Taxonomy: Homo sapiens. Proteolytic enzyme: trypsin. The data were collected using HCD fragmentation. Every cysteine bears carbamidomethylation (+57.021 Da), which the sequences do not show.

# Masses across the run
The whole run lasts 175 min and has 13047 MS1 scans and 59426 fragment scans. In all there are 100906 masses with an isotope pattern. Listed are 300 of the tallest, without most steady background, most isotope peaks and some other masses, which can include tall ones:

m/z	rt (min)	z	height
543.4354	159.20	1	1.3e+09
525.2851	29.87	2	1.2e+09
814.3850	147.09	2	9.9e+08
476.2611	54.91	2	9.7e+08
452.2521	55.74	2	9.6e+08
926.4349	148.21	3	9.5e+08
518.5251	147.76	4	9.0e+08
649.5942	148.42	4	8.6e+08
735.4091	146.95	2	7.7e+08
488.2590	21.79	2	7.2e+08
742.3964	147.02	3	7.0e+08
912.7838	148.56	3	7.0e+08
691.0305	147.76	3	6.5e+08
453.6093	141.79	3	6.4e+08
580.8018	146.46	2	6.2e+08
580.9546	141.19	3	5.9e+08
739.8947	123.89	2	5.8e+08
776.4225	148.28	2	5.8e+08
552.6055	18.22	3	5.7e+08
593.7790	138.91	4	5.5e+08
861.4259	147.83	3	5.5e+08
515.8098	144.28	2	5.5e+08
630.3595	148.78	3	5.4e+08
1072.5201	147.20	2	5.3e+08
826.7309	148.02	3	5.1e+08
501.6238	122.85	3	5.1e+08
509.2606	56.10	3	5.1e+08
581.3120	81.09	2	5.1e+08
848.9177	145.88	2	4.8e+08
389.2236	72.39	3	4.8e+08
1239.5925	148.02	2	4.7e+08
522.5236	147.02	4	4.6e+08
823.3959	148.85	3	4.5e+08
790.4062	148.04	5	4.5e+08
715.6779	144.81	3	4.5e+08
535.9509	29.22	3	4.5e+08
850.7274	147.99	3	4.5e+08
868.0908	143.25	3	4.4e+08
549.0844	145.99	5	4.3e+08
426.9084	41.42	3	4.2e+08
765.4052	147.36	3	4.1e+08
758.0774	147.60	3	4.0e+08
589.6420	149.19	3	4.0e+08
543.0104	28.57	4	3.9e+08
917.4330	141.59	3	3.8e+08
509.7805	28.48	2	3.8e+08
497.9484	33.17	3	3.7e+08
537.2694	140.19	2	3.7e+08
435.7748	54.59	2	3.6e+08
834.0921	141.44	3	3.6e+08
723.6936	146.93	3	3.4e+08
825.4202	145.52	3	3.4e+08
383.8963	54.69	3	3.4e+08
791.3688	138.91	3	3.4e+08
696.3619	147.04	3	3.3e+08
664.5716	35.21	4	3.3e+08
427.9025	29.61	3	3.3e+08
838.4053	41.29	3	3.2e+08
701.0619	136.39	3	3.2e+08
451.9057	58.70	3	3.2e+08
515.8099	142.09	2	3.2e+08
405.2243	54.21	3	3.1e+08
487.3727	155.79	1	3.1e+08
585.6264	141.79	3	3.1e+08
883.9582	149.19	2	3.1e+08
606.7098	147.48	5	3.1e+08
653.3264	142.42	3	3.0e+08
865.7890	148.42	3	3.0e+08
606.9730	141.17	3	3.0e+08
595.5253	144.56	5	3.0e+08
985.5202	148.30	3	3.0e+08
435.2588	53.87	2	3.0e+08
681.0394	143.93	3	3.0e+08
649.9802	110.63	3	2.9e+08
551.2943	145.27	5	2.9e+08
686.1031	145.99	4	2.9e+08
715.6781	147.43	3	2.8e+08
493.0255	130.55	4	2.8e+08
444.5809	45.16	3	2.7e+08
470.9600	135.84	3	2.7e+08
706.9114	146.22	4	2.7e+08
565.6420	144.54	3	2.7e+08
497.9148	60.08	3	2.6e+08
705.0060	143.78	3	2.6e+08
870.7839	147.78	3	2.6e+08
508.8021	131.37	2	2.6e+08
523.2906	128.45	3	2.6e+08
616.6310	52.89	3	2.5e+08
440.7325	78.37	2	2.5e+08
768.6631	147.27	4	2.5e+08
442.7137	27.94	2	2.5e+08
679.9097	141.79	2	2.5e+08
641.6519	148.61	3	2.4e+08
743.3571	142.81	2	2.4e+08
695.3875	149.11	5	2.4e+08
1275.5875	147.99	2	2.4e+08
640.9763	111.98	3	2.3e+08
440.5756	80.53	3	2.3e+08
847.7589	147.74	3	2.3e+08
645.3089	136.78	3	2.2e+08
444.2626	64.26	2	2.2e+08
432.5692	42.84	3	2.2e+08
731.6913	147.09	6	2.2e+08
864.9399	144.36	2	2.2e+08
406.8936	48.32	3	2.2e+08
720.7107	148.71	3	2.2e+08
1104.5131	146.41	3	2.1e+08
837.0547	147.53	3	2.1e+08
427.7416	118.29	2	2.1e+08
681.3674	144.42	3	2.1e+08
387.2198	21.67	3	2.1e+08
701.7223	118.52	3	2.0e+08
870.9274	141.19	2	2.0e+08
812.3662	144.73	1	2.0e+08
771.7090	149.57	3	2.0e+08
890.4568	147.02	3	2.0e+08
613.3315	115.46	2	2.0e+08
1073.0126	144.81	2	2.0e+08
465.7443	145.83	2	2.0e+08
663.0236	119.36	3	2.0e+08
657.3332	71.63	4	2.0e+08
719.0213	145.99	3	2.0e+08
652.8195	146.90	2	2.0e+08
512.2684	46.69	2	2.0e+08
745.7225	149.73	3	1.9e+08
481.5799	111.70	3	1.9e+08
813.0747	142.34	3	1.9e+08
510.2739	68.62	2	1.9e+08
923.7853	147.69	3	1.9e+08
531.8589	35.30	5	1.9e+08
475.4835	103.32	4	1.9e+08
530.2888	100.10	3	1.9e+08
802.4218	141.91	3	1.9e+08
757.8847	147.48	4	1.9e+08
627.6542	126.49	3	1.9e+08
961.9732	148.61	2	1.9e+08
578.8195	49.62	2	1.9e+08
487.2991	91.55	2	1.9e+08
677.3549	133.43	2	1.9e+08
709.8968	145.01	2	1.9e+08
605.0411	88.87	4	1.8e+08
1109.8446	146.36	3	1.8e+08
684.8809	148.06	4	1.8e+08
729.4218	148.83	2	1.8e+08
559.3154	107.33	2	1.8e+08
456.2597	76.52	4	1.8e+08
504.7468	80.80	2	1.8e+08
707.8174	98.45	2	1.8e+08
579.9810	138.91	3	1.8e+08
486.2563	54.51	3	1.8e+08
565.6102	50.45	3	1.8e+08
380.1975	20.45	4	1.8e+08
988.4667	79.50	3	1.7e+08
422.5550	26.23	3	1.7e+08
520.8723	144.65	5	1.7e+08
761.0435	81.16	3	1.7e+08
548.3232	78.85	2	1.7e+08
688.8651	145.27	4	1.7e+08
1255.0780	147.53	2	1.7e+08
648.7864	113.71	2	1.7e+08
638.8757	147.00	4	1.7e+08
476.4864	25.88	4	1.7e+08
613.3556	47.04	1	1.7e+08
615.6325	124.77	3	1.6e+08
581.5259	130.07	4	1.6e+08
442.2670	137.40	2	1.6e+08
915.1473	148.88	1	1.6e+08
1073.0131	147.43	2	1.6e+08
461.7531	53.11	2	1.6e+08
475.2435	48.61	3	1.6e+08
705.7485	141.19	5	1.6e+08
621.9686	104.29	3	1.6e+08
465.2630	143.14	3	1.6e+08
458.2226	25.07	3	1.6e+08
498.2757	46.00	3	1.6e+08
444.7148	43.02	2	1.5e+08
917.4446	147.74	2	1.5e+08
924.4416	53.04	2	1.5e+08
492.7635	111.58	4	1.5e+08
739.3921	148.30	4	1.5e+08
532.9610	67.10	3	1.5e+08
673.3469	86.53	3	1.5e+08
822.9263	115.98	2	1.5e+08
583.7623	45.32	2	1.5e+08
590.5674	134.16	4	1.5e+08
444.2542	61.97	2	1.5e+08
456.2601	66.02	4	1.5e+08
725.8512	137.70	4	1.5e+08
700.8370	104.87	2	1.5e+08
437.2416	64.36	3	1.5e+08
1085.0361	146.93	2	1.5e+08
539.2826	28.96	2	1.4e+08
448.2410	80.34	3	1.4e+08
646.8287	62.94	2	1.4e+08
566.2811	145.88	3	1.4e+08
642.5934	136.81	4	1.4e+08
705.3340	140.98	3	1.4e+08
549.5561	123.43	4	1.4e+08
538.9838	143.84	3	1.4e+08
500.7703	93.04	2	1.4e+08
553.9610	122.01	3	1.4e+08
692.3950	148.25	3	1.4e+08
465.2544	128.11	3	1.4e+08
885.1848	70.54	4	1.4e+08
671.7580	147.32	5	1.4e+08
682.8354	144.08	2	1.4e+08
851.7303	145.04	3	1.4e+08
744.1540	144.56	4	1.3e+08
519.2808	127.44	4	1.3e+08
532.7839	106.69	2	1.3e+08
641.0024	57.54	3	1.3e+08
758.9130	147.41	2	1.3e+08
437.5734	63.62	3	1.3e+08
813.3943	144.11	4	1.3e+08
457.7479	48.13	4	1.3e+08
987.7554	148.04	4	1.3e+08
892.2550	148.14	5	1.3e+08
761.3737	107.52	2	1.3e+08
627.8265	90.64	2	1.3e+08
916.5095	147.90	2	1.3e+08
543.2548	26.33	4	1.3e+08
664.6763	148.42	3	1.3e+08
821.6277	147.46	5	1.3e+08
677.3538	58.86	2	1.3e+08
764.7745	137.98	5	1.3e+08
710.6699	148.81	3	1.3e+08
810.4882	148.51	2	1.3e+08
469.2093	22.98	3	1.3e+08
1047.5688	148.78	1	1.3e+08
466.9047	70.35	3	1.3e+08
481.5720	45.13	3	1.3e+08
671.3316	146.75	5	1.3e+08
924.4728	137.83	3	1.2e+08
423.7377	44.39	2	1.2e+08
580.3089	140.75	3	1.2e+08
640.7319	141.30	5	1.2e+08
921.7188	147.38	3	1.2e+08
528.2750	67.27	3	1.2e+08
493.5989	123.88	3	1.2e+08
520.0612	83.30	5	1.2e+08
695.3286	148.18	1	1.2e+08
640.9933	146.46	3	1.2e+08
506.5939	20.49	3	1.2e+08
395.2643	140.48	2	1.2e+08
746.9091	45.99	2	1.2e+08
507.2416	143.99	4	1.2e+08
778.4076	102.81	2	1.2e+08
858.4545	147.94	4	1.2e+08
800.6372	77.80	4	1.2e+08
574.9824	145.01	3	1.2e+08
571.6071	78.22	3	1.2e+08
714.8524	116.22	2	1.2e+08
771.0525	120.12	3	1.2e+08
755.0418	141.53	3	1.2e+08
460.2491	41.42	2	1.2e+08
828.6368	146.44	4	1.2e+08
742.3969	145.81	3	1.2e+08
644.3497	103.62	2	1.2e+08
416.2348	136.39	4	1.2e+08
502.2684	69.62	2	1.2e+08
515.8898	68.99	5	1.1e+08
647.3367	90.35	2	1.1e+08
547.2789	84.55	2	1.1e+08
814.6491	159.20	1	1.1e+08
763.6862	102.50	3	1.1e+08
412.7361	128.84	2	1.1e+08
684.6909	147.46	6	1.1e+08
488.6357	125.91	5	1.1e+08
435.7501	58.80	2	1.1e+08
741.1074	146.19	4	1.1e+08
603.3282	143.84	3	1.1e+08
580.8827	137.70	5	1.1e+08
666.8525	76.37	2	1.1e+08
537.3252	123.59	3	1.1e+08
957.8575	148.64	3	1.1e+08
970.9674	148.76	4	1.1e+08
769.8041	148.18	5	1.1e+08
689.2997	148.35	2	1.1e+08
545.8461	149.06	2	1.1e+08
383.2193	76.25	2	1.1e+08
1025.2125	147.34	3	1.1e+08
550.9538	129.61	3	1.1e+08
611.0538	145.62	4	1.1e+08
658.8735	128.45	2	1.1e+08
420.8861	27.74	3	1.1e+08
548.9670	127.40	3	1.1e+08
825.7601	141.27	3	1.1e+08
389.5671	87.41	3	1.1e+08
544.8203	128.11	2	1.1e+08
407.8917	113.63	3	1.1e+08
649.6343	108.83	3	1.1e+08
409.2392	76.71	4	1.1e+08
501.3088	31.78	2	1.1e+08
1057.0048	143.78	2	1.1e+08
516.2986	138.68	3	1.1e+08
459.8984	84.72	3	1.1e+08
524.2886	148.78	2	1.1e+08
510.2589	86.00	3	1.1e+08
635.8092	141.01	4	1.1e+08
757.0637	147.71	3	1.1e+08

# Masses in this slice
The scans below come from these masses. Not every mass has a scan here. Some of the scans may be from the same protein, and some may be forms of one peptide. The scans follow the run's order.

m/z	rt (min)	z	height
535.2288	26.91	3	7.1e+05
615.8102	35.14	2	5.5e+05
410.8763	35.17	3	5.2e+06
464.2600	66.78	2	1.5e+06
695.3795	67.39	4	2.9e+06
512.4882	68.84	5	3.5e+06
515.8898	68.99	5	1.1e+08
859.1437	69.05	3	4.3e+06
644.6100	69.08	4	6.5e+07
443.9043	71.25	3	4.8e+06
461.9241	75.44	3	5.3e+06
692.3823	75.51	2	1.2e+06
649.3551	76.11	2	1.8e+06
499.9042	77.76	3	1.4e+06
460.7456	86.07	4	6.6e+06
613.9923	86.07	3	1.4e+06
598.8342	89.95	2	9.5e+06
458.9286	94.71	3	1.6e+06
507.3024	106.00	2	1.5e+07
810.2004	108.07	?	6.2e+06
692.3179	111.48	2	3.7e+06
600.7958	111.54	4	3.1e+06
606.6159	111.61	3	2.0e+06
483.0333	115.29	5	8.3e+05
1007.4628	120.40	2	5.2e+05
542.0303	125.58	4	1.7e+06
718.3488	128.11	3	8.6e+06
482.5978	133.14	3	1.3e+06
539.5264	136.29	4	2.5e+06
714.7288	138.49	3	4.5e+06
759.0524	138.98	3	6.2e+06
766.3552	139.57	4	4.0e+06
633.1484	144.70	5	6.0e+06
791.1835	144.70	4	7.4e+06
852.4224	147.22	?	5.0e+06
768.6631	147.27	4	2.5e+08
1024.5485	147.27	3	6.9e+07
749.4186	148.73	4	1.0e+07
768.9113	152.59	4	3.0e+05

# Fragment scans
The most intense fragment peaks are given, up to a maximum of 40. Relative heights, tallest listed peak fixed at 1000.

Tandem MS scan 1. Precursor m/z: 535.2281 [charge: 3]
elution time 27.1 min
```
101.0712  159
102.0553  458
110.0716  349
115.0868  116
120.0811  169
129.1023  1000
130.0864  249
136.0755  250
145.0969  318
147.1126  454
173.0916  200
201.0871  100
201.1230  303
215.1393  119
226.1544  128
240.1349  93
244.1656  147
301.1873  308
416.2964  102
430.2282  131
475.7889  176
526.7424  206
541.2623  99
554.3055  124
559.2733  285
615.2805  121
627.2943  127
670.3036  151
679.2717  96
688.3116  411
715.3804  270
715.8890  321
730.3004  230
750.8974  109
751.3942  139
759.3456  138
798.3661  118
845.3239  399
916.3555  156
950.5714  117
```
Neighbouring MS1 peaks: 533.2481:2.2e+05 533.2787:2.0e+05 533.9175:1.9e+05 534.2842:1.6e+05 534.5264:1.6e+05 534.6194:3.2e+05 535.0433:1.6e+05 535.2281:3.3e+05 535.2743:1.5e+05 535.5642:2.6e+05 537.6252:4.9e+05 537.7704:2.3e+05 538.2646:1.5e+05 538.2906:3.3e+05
Fragment ions:
ion	m/z
y1	147.1126
y2	244.1656
y3	301.1873
y4	430.2282
y5	559.2733
y6	688.3116
y7	759.3456
b5	615.2805
b6	730.3004
b7	845.3239
b8	916.3555
y1-18	129.1023
y1-17	130.0864
y2-18	226.1544
y5-18	541.2623
y6-18	670.3036
y12-18^2	679.2717
a2	201.1230
int(AE-28)	173.0916
int(AE)	201.0871
E immonium	102.0553
Call: DLRDDDDAEEEGPK [99%]

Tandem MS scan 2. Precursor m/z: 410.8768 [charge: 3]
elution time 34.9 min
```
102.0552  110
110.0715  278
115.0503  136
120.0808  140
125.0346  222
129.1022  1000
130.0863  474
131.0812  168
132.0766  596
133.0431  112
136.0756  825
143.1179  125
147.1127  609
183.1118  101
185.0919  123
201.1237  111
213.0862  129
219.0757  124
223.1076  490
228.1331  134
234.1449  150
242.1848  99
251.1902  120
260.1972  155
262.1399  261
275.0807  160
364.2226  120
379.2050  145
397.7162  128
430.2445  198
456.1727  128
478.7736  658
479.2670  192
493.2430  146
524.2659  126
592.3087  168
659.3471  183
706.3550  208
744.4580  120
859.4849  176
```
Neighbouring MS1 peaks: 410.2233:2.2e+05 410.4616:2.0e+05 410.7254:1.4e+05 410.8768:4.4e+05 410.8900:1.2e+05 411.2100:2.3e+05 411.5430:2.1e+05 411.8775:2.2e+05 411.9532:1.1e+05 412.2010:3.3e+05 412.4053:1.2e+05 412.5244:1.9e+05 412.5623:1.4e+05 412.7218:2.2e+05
Fragment ions:
ion	m/z
y1	147.1127
y2	260.1972
y4^2	251.1902
y6	744.4580
y7	859.4849
y7^2	430.2445
y8^2	478.7736
b2	275.0807
y1-18	129.1022
y1-17	130.0863
y2-18	242.1848
y6-17^2	364.2226
int(PDQD)	456.1727
C(cam) immonium	133.0431
Call: NCPDQDLKIK [99%]

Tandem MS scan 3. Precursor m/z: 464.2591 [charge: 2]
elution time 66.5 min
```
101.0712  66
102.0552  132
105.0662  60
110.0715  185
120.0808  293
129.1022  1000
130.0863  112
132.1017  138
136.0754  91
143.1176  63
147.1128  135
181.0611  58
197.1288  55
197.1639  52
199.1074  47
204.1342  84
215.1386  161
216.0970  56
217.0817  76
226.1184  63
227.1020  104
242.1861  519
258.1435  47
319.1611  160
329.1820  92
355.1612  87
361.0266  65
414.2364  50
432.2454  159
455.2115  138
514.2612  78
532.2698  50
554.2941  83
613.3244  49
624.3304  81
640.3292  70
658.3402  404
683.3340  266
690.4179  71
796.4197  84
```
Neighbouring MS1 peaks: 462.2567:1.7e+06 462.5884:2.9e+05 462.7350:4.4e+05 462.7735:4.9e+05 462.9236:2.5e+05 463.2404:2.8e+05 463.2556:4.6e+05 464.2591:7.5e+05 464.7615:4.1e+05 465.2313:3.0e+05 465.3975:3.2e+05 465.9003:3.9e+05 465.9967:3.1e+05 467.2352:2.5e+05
Fragment ions:
ion	m/z
y1	132.1017
b3	329.1820
b5	554.2941
b6	683.3340
b7	796.4197
Q immonium	101.0712
E immonium	102.0552
Call: KAEPQELL [75%]; or something unlisted [25%]

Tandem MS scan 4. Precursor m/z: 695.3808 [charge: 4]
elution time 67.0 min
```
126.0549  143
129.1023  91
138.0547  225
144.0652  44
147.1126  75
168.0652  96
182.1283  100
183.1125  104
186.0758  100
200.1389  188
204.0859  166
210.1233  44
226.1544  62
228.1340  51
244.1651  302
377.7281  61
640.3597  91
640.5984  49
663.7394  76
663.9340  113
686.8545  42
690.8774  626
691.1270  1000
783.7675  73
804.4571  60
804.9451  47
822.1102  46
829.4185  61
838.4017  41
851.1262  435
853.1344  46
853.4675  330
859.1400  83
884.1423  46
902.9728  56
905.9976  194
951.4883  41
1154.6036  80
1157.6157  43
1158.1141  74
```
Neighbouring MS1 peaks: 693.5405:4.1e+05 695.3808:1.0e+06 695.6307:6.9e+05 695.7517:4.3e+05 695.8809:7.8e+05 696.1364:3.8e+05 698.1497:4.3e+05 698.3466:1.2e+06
Fragment ions: none
Call: unidentified

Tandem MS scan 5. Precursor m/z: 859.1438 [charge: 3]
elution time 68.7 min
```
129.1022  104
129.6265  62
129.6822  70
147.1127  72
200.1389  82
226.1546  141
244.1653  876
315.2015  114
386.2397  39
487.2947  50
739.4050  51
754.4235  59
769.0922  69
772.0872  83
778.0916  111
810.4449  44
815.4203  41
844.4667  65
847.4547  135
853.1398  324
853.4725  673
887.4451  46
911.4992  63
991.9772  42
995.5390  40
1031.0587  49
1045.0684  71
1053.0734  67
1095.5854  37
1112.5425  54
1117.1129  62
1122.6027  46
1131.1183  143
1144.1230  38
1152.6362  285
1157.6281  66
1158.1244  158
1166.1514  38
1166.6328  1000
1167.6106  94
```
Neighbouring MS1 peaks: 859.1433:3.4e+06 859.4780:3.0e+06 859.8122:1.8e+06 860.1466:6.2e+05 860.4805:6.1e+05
Fragment ions:
ion	m/z
y1	147.1127
y2	244.1653
y3	315.2015
y4	386.2397
y5	487.2947
y21^3	754.4235
b15^2	847.4547
b16^2	911.4992
b18^2	995.5390
b19^2	1045.0684
b20^2	1095.5854
b21^2	1131.1183
b22^2	1166.6328
y1-18	129.1022
y2-18	226.1546
y11-18	1122.6027
y22-17^2	1166.1514
b22-18^2	1157.6281
b22-17^2	1158.1244
a2	200.1389
precursor-18^3	853.1398
precursor-17^3	853.4725
Call: QVSGPERTIPITREEKPAVTAAPK [90%]

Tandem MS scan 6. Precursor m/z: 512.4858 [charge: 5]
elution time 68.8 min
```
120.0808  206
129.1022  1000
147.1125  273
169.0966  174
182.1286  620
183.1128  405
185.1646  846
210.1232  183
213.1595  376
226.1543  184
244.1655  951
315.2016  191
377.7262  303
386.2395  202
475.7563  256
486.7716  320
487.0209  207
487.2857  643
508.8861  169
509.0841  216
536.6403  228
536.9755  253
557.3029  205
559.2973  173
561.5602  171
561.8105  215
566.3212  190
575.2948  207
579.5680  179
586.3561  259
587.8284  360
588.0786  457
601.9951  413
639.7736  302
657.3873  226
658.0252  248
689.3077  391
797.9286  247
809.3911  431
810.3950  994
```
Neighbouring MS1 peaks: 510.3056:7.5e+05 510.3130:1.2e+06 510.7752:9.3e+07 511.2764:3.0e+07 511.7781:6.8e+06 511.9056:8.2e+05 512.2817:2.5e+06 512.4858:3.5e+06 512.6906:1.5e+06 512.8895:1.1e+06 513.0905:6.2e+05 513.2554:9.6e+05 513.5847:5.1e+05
Relative to scan 5, this peptide measures about 17.02 Da lighter. The peaks in common include that scan's y1, y2, y3, y4 and y5.
Fragment ions:
ion	m/z
y1	147.1125
y2	244.1655
y3	315.2016
y4	386.2395
y5	487.2857
y6	586.3561
y7	657.3873
y8^2	377.7262
y15^3	536.6403
y1-18	129.1022
y2-18	226.1543
y11-18^2	561.8105
a2	183.1128
precursor-18^5	508.8861
precursor-17^5	509.0841
y15^3 isotope	536.9755
Call: (pyro)-QVSGPERTIPITREEKPAVTAAPK [90%]

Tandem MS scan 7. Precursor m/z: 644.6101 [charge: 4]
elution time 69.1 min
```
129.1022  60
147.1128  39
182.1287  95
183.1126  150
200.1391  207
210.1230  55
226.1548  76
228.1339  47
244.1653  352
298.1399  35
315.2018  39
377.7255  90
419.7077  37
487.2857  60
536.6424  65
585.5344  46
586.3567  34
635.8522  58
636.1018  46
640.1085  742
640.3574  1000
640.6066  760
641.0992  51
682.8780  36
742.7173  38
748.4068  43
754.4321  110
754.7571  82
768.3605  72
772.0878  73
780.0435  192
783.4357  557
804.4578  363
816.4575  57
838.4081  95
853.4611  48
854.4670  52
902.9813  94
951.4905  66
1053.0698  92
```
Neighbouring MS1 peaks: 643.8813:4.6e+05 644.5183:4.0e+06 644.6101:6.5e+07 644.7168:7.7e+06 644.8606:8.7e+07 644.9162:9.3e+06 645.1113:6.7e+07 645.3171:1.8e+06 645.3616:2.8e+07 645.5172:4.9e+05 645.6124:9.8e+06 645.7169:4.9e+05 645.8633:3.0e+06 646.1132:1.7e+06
Same neutral mass as scan 5, at another charge and at about the same time. Shared peaks include scan 5's y1, y2, y3 and y5.
Fragment ions:
ion	m/z
y1	147.1128
y2	244.1653
y3	315.2018
y5	487.2857
y6	586.3567
y8^2	377.7255
y15^2	804.4578
y15^3	536.6424
y22^3	783.4357
y23^3	816.4575
b2	228.1339
b12^2	640.3574
y1-18	129.1022
y2-18	226.1548
b2-18	210.1230
b3-17	298.1399
b8-17	838.4081
b8-17^2	419.7077
b9-17	951.4905
b16-17^2	902.9813
a2	200.1391
precursor-18^4	640.1085
Call: QVSGPERTIPITREEKPAVTAAPK [90%]

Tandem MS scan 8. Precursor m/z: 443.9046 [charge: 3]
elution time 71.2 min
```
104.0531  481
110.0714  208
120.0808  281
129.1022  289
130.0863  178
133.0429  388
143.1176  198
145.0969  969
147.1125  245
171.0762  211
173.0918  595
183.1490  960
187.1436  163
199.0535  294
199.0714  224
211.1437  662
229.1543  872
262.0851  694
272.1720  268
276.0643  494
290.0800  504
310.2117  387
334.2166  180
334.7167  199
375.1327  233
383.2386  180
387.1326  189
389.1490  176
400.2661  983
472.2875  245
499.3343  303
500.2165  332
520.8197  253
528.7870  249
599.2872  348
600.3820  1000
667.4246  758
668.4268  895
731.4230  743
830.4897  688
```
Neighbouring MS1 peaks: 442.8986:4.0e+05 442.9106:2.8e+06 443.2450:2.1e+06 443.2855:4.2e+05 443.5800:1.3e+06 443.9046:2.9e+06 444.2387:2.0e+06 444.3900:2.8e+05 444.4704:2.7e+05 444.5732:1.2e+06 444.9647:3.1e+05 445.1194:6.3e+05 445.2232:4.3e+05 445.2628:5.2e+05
Fragment ions:
ion	m/z
y1	147.1125
y3	400.2661
y4	499.3343
y5	600.3820
y6	731.4230
y7	830.4897
y8^2	472.2875
y9^2	520.8197
b2	290.0800
b3	387.1326
b4	500.2165
b5	599.2872
y1-18	129.1022
y1-17	130.0863
y3-17	383.2386
a1	133.0429
a2	262.0851
int(PI-28)	183.1490
int(PI)	211.1437
int(PIV)	310.2117
M immonium	104.0531
Call: CEPIVMTVPRK [99%]

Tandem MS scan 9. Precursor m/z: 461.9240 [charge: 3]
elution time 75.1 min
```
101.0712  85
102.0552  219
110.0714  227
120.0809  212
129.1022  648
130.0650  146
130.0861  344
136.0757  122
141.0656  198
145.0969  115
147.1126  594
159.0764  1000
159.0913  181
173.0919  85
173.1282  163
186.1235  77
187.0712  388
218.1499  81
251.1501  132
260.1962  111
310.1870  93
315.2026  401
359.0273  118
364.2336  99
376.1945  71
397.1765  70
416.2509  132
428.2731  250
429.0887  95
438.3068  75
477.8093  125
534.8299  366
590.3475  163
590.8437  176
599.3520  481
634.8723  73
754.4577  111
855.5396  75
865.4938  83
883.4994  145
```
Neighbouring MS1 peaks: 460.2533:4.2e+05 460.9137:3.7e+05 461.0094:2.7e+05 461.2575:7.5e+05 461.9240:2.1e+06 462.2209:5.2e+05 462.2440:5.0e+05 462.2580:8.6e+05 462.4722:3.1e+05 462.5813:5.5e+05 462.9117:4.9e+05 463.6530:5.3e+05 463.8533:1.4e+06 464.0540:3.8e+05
Fragment ions:
ion	m/z
y1	147.1126
y2	218.1499
y3	315.2026
y4	416.2509
y8	855.5396
y8^2	428.2731
y9^2	477.8093
y10^2	534.8299
y11^2	599.3520
y12^2	634.8723
b2	187.0712
y1-18	129.1022
y1-17	130.0861
y11-18^2	590.3475
y11-17^2	590.8437
a2	159.0764
E immonium	102.0552
Call: DAENVGRLITPAK [99%]

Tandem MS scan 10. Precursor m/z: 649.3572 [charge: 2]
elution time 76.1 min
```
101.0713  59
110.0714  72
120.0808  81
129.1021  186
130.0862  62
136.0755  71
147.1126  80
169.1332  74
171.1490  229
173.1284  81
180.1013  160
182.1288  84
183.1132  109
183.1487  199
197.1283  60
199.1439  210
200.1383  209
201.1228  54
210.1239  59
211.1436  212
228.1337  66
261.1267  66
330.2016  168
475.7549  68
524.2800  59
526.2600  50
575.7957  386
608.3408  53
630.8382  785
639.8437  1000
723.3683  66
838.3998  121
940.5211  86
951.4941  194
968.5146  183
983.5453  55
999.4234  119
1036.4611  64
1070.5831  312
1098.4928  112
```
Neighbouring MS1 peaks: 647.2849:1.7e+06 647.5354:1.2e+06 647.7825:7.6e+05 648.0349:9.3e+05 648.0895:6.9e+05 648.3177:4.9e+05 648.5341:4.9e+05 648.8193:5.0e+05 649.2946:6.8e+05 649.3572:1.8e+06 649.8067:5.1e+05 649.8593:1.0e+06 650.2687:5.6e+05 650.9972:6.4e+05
Fragment ions:
ion	m/z
y3	330.2016
y9	983.5453
y10	1070.5831
b2	228.1337
b9	968.5146
b2-18	210.1239
b8-17	838.3998
b9-17	951.4941
b9-18^2	475.7549
b10-18^2	524.2800
a1	101.0713
a2	200.1383
a9	940.5211
Call: QVSGPERTIPIT [60%]; or something unlisted [40%]

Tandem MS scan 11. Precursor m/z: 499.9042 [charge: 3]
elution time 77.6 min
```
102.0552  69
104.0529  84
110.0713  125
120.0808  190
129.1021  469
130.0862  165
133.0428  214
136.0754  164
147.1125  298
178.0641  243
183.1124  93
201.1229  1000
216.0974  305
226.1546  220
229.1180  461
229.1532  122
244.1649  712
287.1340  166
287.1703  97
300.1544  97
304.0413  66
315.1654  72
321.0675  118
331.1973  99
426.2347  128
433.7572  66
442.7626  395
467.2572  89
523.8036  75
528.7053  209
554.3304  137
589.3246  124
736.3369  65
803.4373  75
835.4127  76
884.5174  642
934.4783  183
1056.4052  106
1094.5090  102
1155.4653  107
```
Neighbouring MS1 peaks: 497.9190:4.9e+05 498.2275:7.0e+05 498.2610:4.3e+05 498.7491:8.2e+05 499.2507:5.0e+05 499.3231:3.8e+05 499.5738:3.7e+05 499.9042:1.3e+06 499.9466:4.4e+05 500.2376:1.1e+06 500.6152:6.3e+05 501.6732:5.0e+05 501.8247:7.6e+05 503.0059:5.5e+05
Fragment ions:
ion	m/z
y1	147.1125
y2	244.1649
y8^2	467.2572
y9^2	523.8036
y10^2	589.3246
b2	321.0675
b8	1056.4052
b8^2	528.7053
b9	1155.4653
y1-18	129.1021
y1-17	130.0862
y2-18	226.1546
a1	133.0428
M immonium	104.0529
Y immonium	136.0754
Call: CCMLYRGDVVPK [99%]

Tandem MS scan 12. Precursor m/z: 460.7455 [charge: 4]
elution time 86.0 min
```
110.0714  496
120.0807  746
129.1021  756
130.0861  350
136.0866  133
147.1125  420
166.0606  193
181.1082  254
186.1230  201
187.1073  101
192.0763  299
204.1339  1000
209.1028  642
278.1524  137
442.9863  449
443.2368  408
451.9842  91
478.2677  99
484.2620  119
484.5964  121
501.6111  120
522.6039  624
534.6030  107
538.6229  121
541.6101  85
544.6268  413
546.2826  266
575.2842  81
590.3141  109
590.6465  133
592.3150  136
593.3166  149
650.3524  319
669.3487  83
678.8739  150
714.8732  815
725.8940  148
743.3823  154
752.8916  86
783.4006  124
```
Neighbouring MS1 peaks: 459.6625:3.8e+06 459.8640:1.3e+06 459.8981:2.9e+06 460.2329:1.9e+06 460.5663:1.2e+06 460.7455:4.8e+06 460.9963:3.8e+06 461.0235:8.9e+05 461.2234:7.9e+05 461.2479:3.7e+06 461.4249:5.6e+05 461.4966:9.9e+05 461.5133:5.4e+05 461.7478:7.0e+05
Fragment ions:
ion	m/z
y1	147.1125
y2	204.1339
y6	650.3524
y14^3	501.6111
y15^3	544.6268
y16^3	590.3141
y16^4	442.9863
b2	209.1028
b12^2	669.3487
b13^2	725.8940
b13^3	484.2620
b15^3	546.2826
y1-18	129.1021
y1-17	130.0861
y2-18	186.1230
y2-17	187.1073
b14-17^2	752.8916
a2	181.1082
H immonium	110.0714
F immonium	120.0807
y16^4 isotope	443.2368
b13^3 isotope	484.5964
y16^3 isotope	590.6465
Call: AHEGARPMRAIFLADGK [99%]

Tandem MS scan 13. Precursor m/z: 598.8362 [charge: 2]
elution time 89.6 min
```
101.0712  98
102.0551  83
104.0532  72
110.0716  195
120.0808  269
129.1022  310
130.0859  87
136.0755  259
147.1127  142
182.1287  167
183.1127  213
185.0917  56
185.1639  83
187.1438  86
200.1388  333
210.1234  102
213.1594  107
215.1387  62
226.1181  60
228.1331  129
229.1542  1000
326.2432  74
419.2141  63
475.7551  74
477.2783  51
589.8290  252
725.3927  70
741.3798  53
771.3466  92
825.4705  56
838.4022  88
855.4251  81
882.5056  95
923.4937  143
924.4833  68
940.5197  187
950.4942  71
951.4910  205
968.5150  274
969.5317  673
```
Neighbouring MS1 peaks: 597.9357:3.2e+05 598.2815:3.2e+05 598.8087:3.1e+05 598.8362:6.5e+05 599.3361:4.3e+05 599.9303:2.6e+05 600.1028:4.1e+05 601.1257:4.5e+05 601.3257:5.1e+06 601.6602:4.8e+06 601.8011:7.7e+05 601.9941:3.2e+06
Fragment ions:
ion	m/z
y2	229.1542
y7	825.4705
y8	882.5056
y9	969.5317
b2	228.1331
b8	855.4251
b9	968.5150
b2-18	210.1234
b8-17	838.4022
b8-18^2	419.2141
b9-18	950.4942
b9-17	951.4910
b9-18^2	475.7551
a1	101.0712
a2	200.1388
a9	940.5197
precursor-18^2	589.8290
int(TI-28)	187.1438
int(TI)	215.1387
E immonium	102.0551
Call: QVSGPERTIPI [99%]

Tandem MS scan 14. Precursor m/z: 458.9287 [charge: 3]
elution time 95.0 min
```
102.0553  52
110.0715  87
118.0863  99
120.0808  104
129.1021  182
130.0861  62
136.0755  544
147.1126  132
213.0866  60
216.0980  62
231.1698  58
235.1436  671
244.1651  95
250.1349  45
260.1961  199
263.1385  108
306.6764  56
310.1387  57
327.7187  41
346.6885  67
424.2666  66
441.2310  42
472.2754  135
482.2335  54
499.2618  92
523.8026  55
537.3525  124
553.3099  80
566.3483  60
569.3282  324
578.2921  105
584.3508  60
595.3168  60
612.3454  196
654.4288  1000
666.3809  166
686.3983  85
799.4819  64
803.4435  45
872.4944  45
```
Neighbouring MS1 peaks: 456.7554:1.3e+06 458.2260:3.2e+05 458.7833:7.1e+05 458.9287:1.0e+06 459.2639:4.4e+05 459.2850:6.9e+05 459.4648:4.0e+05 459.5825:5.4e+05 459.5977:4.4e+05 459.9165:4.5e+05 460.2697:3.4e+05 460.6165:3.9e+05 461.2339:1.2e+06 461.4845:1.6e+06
Fragment ions:
ion	m/z
y1	147.1126
y2	260.1961
y4	472.2754
y5	569.3282
y6	666.3809
y10^2	566.3483
b4	499.2618
b4^2	250.1349
b5	612.3454
b5^2	306.6764
y1-18	129.1021
y1-17	130.0861
b4-17	482.2335
b5-17	595.3168
b6-17^2	346.6885
a2	216.0980
a5	584.3508
int(PPD)	310.1387
E immonium	102.0553
Call: NEVRLPPPPDIK [99%]

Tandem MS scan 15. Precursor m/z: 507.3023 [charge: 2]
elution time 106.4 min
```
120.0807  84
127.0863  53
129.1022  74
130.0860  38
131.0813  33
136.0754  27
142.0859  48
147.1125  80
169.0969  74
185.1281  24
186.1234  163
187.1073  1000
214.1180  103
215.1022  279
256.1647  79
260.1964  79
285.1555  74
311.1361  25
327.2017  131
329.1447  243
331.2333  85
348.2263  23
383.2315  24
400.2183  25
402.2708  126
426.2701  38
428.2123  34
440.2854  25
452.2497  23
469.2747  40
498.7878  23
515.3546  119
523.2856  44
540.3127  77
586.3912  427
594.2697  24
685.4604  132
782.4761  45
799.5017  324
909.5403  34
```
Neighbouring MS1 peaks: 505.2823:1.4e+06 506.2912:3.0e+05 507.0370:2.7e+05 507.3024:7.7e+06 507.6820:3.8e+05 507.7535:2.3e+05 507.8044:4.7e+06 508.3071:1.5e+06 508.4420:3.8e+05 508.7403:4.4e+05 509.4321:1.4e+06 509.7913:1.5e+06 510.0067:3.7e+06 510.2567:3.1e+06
Fragment ions:
ion	m/z
y1	147.1125
y2	260.1964
y3	331.2333
y4	402.2708
y5	515.3546
y6	586.3912
y7	685.4604
y8	799.5017
b2	215.1022
b3	329.1447
b4	428.2123
y1-18	129.1022
y1-17	130.0860
y8-17	782.4761
b3-18	311.1361
a2	187.1073
a4	400.2183
precursor-17^2	498.7878
int(AI)	185.1281
int(VN-28)	186.1234
int(VN)	214.1180
int(AIA)	256.1647
int(NVA)	285.1555
int(AIAA)	327.2017
Call: DVNVAIAAIK [99%]

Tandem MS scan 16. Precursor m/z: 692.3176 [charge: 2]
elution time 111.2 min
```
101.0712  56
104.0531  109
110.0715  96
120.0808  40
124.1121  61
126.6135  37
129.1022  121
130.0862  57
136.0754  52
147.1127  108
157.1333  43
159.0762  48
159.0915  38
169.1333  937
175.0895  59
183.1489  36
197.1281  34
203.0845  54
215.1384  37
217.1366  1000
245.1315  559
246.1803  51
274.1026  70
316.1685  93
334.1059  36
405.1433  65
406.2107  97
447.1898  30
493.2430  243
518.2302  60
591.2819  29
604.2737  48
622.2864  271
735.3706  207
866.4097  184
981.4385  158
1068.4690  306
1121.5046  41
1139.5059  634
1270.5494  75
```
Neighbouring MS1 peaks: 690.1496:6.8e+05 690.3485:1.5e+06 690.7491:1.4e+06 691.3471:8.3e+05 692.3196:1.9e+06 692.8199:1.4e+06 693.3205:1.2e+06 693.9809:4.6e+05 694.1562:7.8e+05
Fragment ions:
ion	m/z
y1	147.1127
y2	246.1803
y3	406.2107
y4	493.2430
y5	622.2864
y6	735.3706
y7	866.4097
y8	981.4385
y9	1068.4690
y10	1139.5059
y11	1270.5494
b2	245.1315
b3	316.1685
b5	518.2302
y1-18	129.1022
y1-17	130.0862
y5-18	604.2737
y10-18	1121.5046
a2	217.1366
int(AS)	159.0762
int(MA-28)	175.0895
int(MA)	203.0845
int(ASD)	274.1026
int(SDM)	334.1059
int(MASD)	405.1433
int(SDMI)	447.1898
M immonium	104.0531
Call: LMASDMIESCVK [99%]

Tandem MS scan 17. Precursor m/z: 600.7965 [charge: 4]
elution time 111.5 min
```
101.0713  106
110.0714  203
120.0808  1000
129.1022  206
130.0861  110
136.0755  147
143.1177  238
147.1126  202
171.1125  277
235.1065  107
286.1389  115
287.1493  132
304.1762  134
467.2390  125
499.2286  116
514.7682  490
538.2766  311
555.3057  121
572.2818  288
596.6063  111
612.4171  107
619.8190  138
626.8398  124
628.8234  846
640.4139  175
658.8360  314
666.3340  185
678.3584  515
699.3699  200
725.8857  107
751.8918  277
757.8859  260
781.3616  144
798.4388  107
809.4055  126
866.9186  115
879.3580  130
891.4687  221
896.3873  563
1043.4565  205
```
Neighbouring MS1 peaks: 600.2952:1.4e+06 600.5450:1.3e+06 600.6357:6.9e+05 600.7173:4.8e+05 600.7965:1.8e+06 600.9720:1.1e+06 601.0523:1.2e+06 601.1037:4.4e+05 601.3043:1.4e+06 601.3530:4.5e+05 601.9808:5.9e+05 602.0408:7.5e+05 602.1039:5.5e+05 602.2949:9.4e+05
Fragment ions:
ion	m/z
y1	147.1126
y7	891.4687
y8^2	514.7682
y9^2	572.2818
y10^2	628.8234
y11^2	678.3584
y12^2	751.8918
y13^2	809.4055
y14^2	866.9186
b2	304.1762
b3	467.2390
b4	538.2766
b5	666.3340
b6	781.3616
b7	896.3873
b8	1043.4565
y1-18	129.1022
y1-17	130.0861
y10-18^2	619.8190
b2-17	287.1493
b7-17	879.3580
int(YA)	235.1065
Q immonium	101.0713
H immonium	110.0714
F immonium	120.0808
Y immonium	136.0755
Call: FRYAQDDFVLDHSECRVLK at M+2 [99%]

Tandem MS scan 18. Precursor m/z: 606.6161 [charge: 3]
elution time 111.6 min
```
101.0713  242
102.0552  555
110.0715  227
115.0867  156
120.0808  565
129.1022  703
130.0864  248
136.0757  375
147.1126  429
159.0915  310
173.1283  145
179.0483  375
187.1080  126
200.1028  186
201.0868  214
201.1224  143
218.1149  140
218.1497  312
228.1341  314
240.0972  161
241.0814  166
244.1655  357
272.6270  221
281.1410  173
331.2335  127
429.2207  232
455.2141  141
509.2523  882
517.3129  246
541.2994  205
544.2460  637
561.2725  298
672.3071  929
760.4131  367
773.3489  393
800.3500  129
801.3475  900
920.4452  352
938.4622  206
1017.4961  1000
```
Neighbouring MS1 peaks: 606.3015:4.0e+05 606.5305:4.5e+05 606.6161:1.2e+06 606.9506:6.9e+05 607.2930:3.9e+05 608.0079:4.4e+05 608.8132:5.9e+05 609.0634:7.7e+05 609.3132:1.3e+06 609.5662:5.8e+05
Fragment ions:
ion	m/z
y1	147.1126
y2	218.1497
y3	331.2335
y4	517.3129
y6	760.4131
y7	920.4452
y8	1017.4961
y8^2	509.2523
b4	429.2207
b5	544.2460
b5^2	272.6270
b6	672.3071
b7	801.3475
y1-18	129.1022
y1-17	130.0864
y2-17	201.1224
a7	773.3489
int(PCGWWL)	800.3500
Q immonium	101.0713
E immonium	102.0552
W immonium	159.0915
Call: SRANDQEPCGWWLAK [99%]

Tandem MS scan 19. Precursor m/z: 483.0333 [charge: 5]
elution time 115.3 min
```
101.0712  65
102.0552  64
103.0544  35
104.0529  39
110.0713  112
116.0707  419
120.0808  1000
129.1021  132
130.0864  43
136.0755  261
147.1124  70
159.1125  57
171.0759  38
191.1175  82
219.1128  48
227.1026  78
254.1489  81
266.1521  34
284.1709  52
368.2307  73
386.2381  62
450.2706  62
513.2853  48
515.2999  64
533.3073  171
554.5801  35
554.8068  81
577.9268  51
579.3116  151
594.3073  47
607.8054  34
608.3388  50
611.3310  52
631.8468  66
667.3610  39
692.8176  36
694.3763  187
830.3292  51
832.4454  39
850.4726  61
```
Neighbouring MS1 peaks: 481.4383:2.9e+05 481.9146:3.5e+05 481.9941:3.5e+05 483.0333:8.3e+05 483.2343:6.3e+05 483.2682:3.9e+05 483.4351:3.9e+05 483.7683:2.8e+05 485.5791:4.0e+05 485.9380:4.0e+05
Fragment ions:
ion	m/z
y1	147.1124
y2	284.1709
y11^2	692.8176
y14^3	577.9268
b4	386.2381
b5	533.3073
y1-18	129.1021
y1-17	130.0864
b4-18	368.2307
b5-18	515.2999
int(FA-28)	191.1175
int(FA)	219.1128
Q immonium	101.0712
E immonium	102.0552
H immonium	110.0713
F immonium	120.0808
Y immonium	136.0755
Call: KGLSFFAFEHSEEYQQAQHK [90%]

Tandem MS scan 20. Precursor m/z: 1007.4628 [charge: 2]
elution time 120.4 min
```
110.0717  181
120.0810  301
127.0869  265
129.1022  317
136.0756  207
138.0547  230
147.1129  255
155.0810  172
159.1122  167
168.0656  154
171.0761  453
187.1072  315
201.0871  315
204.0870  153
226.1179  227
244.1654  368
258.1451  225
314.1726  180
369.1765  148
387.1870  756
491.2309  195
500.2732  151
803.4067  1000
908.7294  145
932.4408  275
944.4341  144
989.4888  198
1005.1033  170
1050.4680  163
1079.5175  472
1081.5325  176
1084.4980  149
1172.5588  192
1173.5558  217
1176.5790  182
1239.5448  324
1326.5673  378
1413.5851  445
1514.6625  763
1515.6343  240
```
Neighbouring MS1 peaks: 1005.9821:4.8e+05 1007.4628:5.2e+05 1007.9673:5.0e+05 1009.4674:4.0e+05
Fragment ions:
ion	m/z
y1	147.1129
y7	803.4067
y8	932.4408
y9	1079.5175
y10	1239.5448
y11	1326.5673
y13	1514.6625
b2	187.1072
b3	258.1451
b4	387.1870
b5	500.2732
y1-18	129.1022
b4-18	369.1765
a2	159.1122
int(AE)	201.0871
int(AEI)	314.1726
F immonium	120.0810
Call: SVAEITSSCFEPNSQMVK [99%]

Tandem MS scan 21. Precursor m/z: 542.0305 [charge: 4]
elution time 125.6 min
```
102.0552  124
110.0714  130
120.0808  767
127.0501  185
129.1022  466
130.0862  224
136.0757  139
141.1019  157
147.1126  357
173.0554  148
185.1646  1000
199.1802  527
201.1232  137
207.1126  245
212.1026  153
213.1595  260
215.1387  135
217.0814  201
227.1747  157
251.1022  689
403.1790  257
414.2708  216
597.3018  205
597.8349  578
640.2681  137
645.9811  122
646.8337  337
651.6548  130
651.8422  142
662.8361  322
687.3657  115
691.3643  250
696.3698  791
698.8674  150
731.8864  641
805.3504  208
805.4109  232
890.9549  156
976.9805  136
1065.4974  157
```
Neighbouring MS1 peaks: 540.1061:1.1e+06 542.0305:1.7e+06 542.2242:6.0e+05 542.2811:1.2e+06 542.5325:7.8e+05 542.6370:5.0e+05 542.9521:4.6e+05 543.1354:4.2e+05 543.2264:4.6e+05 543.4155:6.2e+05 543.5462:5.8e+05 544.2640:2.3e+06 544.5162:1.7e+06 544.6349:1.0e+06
Fragment ions:
ion	m/z
y1	147.1126
y9	1065.4974
y10^2	597.3018
y11^2	646.8337
y12^2	696.3698
y13^2	731.8864
y16^2	890.9549
y18^2	976.9805
y18^3	651.6548
b2	213.1595
y1-18	129.1022
y1-17	130.0862
y12-18^2	687.3657
a2	185.1646
int(GD)	173.0554
E immonium	102.0552
F immonium	120.0808
Call: VIGDGNFAVVKECIDRSTGK [90%]

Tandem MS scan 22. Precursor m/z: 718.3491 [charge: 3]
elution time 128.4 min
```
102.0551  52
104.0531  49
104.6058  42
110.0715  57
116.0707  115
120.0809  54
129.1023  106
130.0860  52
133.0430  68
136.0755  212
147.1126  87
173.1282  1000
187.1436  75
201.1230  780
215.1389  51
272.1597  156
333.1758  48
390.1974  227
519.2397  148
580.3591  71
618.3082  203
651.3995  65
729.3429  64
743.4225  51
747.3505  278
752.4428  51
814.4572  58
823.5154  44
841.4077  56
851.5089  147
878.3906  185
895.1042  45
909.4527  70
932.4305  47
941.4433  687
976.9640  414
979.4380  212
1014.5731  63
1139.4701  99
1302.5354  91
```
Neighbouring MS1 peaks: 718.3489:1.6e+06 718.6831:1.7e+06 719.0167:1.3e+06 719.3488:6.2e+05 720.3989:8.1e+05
Fragment ions:
ion	m/z
y1	147.1126
y3	333.1758
y4	390.1974
y5	519.2397
y6	618.3082
y7	747.3505
y8	878.3906
y9	979.4380
y10	1139.4701
y11	1302.5354
y16^2	941.4433
y17^2	976.9640
b2	201.1230
b3	272.1597
b7	752.4428
b8	851.5089
b9	1014.5731
y1-18	129.1023
y1-17	130.0860
y7-18	729.3429
y16-18^2	932.4305
a2	173.1282
a8	823.5154
int(PNRIV)	580.3591
int(PNRIVY)	743.4225
E immonium	102.0551
M immonium	104.0531
C(cam) immonium	133.0430
Y immonium	136.0755
Call: SLAPNRIVYCTMEVEGGEK [99%]

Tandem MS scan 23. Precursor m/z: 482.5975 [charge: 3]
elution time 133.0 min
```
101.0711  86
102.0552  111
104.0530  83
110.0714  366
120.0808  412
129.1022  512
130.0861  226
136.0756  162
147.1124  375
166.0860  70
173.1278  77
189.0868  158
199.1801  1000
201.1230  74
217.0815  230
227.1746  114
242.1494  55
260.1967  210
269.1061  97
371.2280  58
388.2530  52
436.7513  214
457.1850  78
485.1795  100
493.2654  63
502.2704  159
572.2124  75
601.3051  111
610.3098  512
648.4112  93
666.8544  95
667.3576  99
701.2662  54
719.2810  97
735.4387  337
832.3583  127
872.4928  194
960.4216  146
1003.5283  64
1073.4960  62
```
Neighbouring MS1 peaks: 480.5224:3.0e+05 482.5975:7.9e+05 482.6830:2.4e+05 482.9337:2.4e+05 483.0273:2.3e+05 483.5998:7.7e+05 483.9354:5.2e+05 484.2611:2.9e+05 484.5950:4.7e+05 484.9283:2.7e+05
Fragment ions:
ion	m/z
y1	147.1124
y2	260.1967
y3	388.2530
y5	648.4112
y6	735.4387
y7	872.4928
y7^2	436.7513
y8	1003.5283
y8^2	502.2704
y10^2	610.3098
y11^2	666.8544
b2	227.1746
y1-18	129.1022
y1-17	130.0861
y3-17	371.2280
y8-18^2	493.2654
y10-18^2	601.3051
a2	199.1801
int(IS-28)	173.1278
int(SE-28)	189.0868
int(IS)	201.1230
int(SE)	217.0815
int(IQ)	242.1494
int(MH)	269.1061
int(SEMH)	485.1795
Q immonium	101.0711
E immonium	102.0552
M immonium	104.0530
H immonium	110.0714
F immonium	120.0808
y11^2 isotope	667.3576
Call: LISEMHSFIQIK [99%]

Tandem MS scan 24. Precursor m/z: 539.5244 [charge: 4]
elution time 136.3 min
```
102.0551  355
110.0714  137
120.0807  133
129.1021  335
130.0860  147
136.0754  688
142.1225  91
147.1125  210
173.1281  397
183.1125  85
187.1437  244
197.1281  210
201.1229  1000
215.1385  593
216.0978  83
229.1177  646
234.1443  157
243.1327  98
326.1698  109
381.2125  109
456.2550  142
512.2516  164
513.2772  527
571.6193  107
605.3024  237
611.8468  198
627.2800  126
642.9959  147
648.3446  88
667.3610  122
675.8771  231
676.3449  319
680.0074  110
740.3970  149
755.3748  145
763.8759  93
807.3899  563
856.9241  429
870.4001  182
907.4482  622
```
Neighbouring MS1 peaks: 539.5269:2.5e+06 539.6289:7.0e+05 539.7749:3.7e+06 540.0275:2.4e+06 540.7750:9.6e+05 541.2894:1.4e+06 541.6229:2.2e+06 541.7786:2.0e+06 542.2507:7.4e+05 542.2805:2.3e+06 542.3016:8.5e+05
Fragment ions:
ion	m/z
y1	147.1125
y2	234.1443
y3	381.2125
y4	512.2516
y5	627.2800
y6	755.3748
y7	870.4001
y12^2	763.8759
y13^2	807.3899
y14^2	856.9241
y14^3	571.6193
y15^2	907.4482
y15^3	605.3024
y16^3	642.9959
b2	229.1177
y1-18	129.1021
y1-17	130.0860
a2	201.1229
int(IT-28)	187.1437
int(IT-18)	197.1281
int(IT)	215.1385
int(EI)	243.1327
E immonium	102.0551
F immonium	120.0807
Call: VEITVSCRNLLDKDMFSK [99%]

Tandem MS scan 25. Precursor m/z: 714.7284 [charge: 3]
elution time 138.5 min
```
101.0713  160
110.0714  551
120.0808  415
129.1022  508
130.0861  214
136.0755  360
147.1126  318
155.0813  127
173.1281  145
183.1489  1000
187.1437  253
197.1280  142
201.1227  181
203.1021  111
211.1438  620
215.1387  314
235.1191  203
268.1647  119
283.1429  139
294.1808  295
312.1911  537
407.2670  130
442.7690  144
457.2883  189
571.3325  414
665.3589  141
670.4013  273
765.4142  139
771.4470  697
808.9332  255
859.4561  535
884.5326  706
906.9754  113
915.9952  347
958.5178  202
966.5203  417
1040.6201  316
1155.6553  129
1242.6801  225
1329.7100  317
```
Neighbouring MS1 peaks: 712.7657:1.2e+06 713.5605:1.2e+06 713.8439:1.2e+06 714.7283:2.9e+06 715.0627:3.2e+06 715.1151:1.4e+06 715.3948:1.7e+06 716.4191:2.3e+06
Fragment ions:
ion	m/z
y1	147.1126
y4	457.2883
y5	571.3325
y6	670.4013
y7	771.4470
y8	884.5326
y8^2	442.7690
y10	1040.6201
y11	1155.6553
y12	1242.6801
y13	1329.7100
y13^2	665.3589
y15^2	765.4142
y16^2	808.9332
y17^2	859.4561
y18^2	915.9952
y19^2	966.5203
b2	211.1438
b3	312.1911
y1-18	129.1022
y1-17	130.0861
b3-18	294.1808
b4-18	407.2670
a2	183.1489
int(GP)	155.0813
int(SL-28)	173.1281
int(LT-28)	187.1437
int(LT-18)	197.1280
int(SL)	201.1227
int(LT)	215.1387
Call: PLTITSSLSSDGVLTVNGPRK [99%]

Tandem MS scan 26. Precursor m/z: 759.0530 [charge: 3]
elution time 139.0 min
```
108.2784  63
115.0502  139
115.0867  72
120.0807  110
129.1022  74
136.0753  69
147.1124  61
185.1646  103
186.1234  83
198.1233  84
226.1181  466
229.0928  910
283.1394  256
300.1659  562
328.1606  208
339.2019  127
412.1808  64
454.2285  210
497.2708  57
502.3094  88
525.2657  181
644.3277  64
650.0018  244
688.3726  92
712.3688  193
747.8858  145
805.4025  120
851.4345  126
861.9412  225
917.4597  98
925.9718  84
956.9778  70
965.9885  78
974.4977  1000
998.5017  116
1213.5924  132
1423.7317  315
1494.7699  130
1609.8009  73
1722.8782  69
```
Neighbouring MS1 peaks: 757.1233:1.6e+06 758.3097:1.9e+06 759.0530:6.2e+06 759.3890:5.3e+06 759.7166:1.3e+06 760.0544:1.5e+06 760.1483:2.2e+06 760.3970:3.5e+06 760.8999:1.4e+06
Fragment ions:
ion	m/z
y1	147.1124
y4	502.3094
y6	688.3726
y7	851.4345
y8	998.5017
y10	1213.5924
y12	1423.7317
y12^2	712.3688
y13	1494.7699
y13^2	747.8858
y14	1609.8009
y14^2	805.4025
y15	1722.8782
y15^2	861.9412
y16^2	925.9718
y17^2	974.4977
b2	115.0502
b3	229.0928
b4	328.1606
y1-18	129.1022
y5-18^2	300.1659
y16-17^2	917.4597
y17-17^2	965.9885
int(PQ-28)	198.1233
int(PQ)	226.1181
int(PQL)	339.2019
int(PQLD)	454.2285
int(PQLDA)	525.2657
F immonium	120.0807
Y immonium	136.0753
Call: GGNVPQLDAPISQFYADRAQK [99%]

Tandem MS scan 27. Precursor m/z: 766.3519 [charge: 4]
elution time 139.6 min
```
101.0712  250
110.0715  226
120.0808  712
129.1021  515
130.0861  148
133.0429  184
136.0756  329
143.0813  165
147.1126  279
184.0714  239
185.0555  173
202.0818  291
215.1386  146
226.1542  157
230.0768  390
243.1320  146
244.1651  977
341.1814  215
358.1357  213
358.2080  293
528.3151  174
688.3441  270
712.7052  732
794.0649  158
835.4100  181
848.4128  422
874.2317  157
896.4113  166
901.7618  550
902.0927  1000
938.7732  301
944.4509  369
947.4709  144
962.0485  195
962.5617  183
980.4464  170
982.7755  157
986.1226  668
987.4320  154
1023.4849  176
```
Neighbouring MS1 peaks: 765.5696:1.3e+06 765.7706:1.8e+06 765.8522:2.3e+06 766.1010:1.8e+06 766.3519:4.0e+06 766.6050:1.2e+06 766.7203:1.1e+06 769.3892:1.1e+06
Fragment ions:
ion	m/z
y1	147.1126
y2	244.1651
y3	358.2080
y5	528.3151
y6	688.3441
y7	835.4100
y9	1023.4849
y18^3	712.7052
y20^3	794.0649
y21^3	848.4128
y22^3	901.7618
y23^3	944.4509
y24^3	982.7755
b2	230.0768
b3	358.1357
y1-18	129.1021
y1-17	130.0861
y2-18	226.1542
y3-17	341.1814
a2	202.0818
Q immonium	101.0712
F immonium	120.0808
C(cam) immonium	133.0429
Y immonium	136.0756
y22^3 isotope	902.0927
Call: NDQCYEDIRVSRVTWDSTFCAVNPK at M+2 [98%]

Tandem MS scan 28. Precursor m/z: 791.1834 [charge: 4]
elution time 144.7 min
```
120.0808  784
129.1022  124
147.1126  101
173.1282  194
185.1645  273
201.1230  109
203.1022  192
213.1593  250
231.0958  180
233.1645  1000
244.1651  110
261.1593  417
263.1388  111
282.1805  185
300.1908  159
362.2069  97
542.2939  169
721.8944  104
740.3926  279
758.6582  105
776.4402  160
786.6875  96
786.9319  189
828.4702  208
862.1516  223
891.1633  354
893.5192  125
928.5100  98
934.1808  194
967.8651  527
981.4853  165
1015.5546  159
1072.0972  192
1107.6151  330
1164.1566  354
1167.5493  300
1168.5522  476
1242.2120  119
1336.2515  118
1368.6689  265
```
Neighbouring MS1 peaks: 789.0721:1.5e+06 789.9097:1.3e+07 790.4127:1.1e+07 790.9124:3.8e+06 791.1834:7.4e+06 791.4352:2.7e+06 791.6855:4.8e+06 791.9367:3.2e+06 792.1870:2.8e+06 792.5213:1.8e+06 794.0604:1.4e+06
Fragment ions:
ion	m/z
y1	147.1126
y2	244.1651
y5	542.2939
y7	740.3926
y16^2	893.5192
y18^2	1015.5546
y19^2	1072.0972
y20^2	1107.6151
y21^2	1164.1566
y21^3	776.4402
y23^2	1242.2120
y23^3	828.4702
y24^3	862.1516
y25^2	1336.2515
y25^3	891.1633
y26^3	934.1808
y27^3	967.8651
b2	261.1593
b3	362.2069
y1-18	129.1022
y5-17^2	263.1388
a2	233.1645
precursor-18^4	786.6875
precursor-17^4	786.9319
int(VL-28)	185.1645
int(TE-28)	203.1022
int(VL)	213.1593
int(TE)	231.0958
F immonium	120.0808
Call: LFTESTGVLALEDKELGRVILHPTPNSPK [99%]

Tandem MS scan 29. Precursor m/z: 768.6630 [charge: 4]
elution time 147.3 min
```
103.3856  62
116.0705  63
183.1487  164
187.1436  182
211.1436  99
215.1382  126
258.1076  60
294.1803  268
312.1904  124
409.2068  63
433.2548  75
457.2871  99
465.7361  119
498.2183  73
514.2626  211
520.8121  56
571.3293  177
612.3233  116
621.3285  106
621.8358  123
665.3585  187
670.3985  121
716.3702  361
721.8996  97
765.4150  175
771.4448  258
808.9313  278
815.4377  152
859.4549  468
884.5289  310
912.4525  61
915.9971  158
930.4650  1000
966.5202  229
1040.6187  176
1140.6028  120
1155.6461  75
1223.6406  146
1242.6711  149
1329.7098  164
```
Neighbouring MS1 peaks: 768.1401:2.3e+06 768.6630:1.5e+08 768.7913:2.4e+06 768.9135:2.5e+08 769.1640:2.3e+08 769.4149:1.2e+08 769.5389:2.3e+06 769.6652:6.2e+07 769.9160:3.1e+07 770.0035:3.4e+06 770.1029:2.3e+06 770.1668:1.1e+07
Relative to scan 25, the neutral mass is about 929.46 Da heavier. Shared peaks include that scan's y12, y13, y13^2, y15^2, y16^2, y17^2, y18^2 and y19^2. Moved by the same mass: that scan's b2 to 1140.6028 (b10 here).
Fragment ions:
ion	m/z
y4	457.2871
y5	571.3293
y6	670.3985
y7	771.4448
y8	884.5289
y10	1040.6187
y10^2	520.8121
y11	1155.6461
y12	1242.6711
y12^2	621.8358
y13	1329.7098
y13^2	665.3585
y14^2	721.8996
y15^2	765.4150
y16^2	808.9313
y17^2	859.4549
y18^2	915.9971
y19^2	966.5202
b3	433.2548
b6	716.3702
b7	815.4377
b8	930.4650
b8^2	465.7361
b9^2	514.2626
b10	1140.6028
b11^2	621.3285
b8-18	912.4525
b11-18	1223.6406
b11-18^2	612.3233
int(IP-28)	183.1487
int(LT-28)	187.1436
int(IP)	211.1436
int(LT)	215.1382
int(PLT-18)	294.1803
int(PLT)	312.1904
int(PADVD)	498.2183
Call: YRIPADVDPLTITSSLSSDGVLTVNGPRK [99%]

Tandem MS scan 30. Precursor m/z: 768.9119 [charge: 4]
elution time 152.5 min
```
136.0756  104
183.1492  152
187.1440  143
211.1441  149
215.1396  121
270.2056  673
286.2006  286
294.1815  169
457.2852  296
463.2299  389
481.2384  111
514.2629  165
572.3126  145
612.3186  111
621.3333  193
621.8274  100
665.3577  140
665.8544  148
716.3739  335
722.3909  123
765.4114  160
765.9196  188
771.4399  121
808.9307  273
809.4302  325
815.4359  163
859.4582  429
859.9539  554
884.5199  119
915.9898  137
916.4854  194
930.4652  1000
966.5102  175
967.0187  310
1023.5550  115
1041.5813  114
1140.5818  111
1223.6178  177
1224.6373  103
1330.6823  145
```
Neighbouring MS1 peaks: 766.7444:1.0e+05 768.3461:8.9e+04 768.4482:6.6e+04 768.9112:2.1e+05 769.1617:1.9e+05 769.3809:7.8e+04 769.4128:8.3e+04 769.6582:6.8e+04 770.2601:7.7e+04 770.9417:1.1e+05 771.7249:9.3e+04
Compared with scan 29, this peptide measures about 1.00 Da heavier. Recurring here: that scan's b6, b7, b8, b9^2, b11^2 and y4. Shifted by that mass, divided by the ion's charge: that scan's y5 to 572.3126, y13 to 1330.6823, y13^2 to 665.8544, y14^2 to 722.3909, y15^2 to 765.9196.
Fragment ions:
ion	m/z
y4	457.2852
y5	572.3126
y13	1330.6823
y13^2	665.8544
y14^2	722.3909
y15^2	765.9196
y16^2	809.4302
y17^2	859.9539
y18^2	916.4854
y19^2	967.0187
y20^2	1023.5550
b6	716.3739
b7	815.4359
b8	930.4652
b9^2	514.2629
b11^2	621.3333
b11-18	1223.6178
b11-17	1224.6373
b11-18^2	612.3186
int(IP-28)	183.1492
int(LT-28)	187.1440
int(IP)	211.1441
int(LT)	215.1396
Y immonium	136.0756
Call: YRIPADVDPLTITSSLSSDGVLTVN(deam)GPRK [55%]; or something unlisted [45%]

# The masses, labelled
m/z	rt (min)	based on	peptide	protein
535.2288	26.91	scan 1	DLRDDDDAEEEGPK	TCF25
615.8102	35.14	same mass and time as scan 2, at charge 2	NCPDQDLKIK	CADPS
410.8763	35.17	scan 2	NCPDQDLKIK	CADPS
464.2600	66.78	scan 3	KAEPQELL (uncertain)	CADPS, if the peptide is right
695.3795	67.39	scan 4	unknown	-
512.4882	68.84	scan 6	(pyro)-QVSGPERTIPITREEKPAVTAAPK	CRYAB
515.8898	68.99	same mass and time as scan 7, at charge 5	QVSGPERTIPITREEKPAVTAAPK	CRYAB
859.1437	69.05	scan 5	QVSGPERTIPITREEKPAVTAAPK	CRYAB
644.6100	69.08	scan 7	QVSGPERTIPITREEKPAVTAAPK	CRYAB
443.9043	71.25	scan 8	CEPIVMTVPRK	CORO1B
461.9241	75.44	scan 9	DAENVGRLITPAK	CADPS
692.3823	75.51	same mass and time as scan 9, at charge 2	DAENVGRLITPAK	CADPS
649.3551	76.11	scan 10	QVSGPERTIPIT (uncertain)	CRYAB, if the peptide is right
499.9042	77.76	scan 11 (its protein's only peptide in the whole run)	CCMLYRGDVVPK	TUBA3C (or a close relative) (rests on one peptide)
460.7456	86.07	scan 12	AHEGARPMRAIFLADGK	CORO1B
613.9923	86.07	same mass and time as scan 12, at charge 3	AHEGARPMRAIFLADGK	CORO1B
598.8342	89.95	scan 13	QVSGPERTIPI	CRYAB
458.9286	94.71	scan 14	NEVRLPPPPDIK	FXR1
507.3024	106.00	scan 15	DVNVAIAAIK	TUBA8
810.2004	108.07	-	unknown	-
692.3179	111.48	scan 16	LMASDMIESCVK	CADPS
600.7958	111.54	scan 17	FRYAQDDFVLDHSECRVLK at M+2	DCLK2
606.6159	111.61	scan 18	SRANDQEPCGWWLAK	FXR1
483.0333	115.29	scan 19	KGLSFFAFEHSEEYQQAQHK	TCF25
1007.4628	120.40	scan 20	SVAEITSSCFEPNSQMVK	TUBA8
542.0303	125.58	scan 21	VIGDGNFAVVKECIDRSTGK	DCLK2
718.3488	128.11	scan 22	SLAPNRIVYCTMEVEGGEK	CADPS
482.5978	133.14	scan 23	LISEMHSFIQIK	IFI16
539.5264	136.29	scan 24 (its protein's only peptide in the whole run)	VEITVSCRNLLDKDMFSK	CPNE5 (rests on one peptide)
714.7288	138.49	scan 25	PLTITSSLSSDGVLTVNGPRK	CRYAB
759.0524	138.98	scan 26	GGNVPQLDAPISQFYADRAQK	CADPS
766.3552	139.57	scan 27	NDQCYEDIRVSRVTWDSTFCAVNPK at M+2	CORO1B
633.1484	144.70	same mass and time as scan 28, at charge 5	LFTESTGVLALEDKELGRVILHPTPNSPK	CADPS
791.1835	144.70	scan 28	LFTESTGVLALEDKELGRVILHPTPNSPK	CADPS
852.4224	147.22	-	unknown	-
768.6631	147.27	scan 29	YRIPADVDPLTITSSLSSDGVLTVNGPRK	CRYAB
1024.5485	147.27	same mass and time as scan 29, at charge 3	YRIPADVDPLTITSSLSSDGVLTVNGPRK	CRYAB
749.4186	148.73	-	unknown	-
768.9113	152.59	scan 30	YRIPADVDPLTITSSLSSDGVLTVN(deam)GPRK (uncertain)	CRYAB, if the peptide is right

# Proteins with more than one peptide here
- Scans 1 and 19: 2 peptides of Ribosome quality control complex subunit TCF25 (TCF25, Q9BQ70). These scans cover residues 27-40 and 243-262 of its 676 residues.
- Scans 2, 9, 16, 22, 26 and 28: 6 peptides of Calcium-dependent secretion activator 1 (CADPS, Q9ULU8). These scans cover residues 412-430, 462-490, 502-511, 642-662, 865-877 and 1098-1109 of its 1353 residues. Scan 3 may belong here too.
- Scans 5, 6, 7, 13, 25 and 29: 4 peptides of Alpha-crystallin B chain (CRYAB, P02511). These scans cover residues 122-174 of its 175 residues. Scans 10 and 30 may belong here too.
- Scans 8, 12 and 27: 3 peptides of Coronin-1B (CORO1B, Q9BR76). These scans cover residues 22-46, 217-233 and 345-355 of its 489 residues.
- Scans 14 and 18: 2 peptides of RNA-binding protein FXR1 (FXR1, P51114). These scans cover residues 45-56 and 69-83 of its 621 residues.
- Scans 15 and 20: 2 peptides of Tubulin alpha-8 chain (TUBA8, Q9NY65). These scans cover residues 287-304 and 327-336 of its 449 residues.
- Scans 17 and 21: 2 peptides of Serine/threonine-protein kinase DCLK2 (DCLK2, Q8N568). These scans cover residues 274-292 and 399-418 of its 766 residues.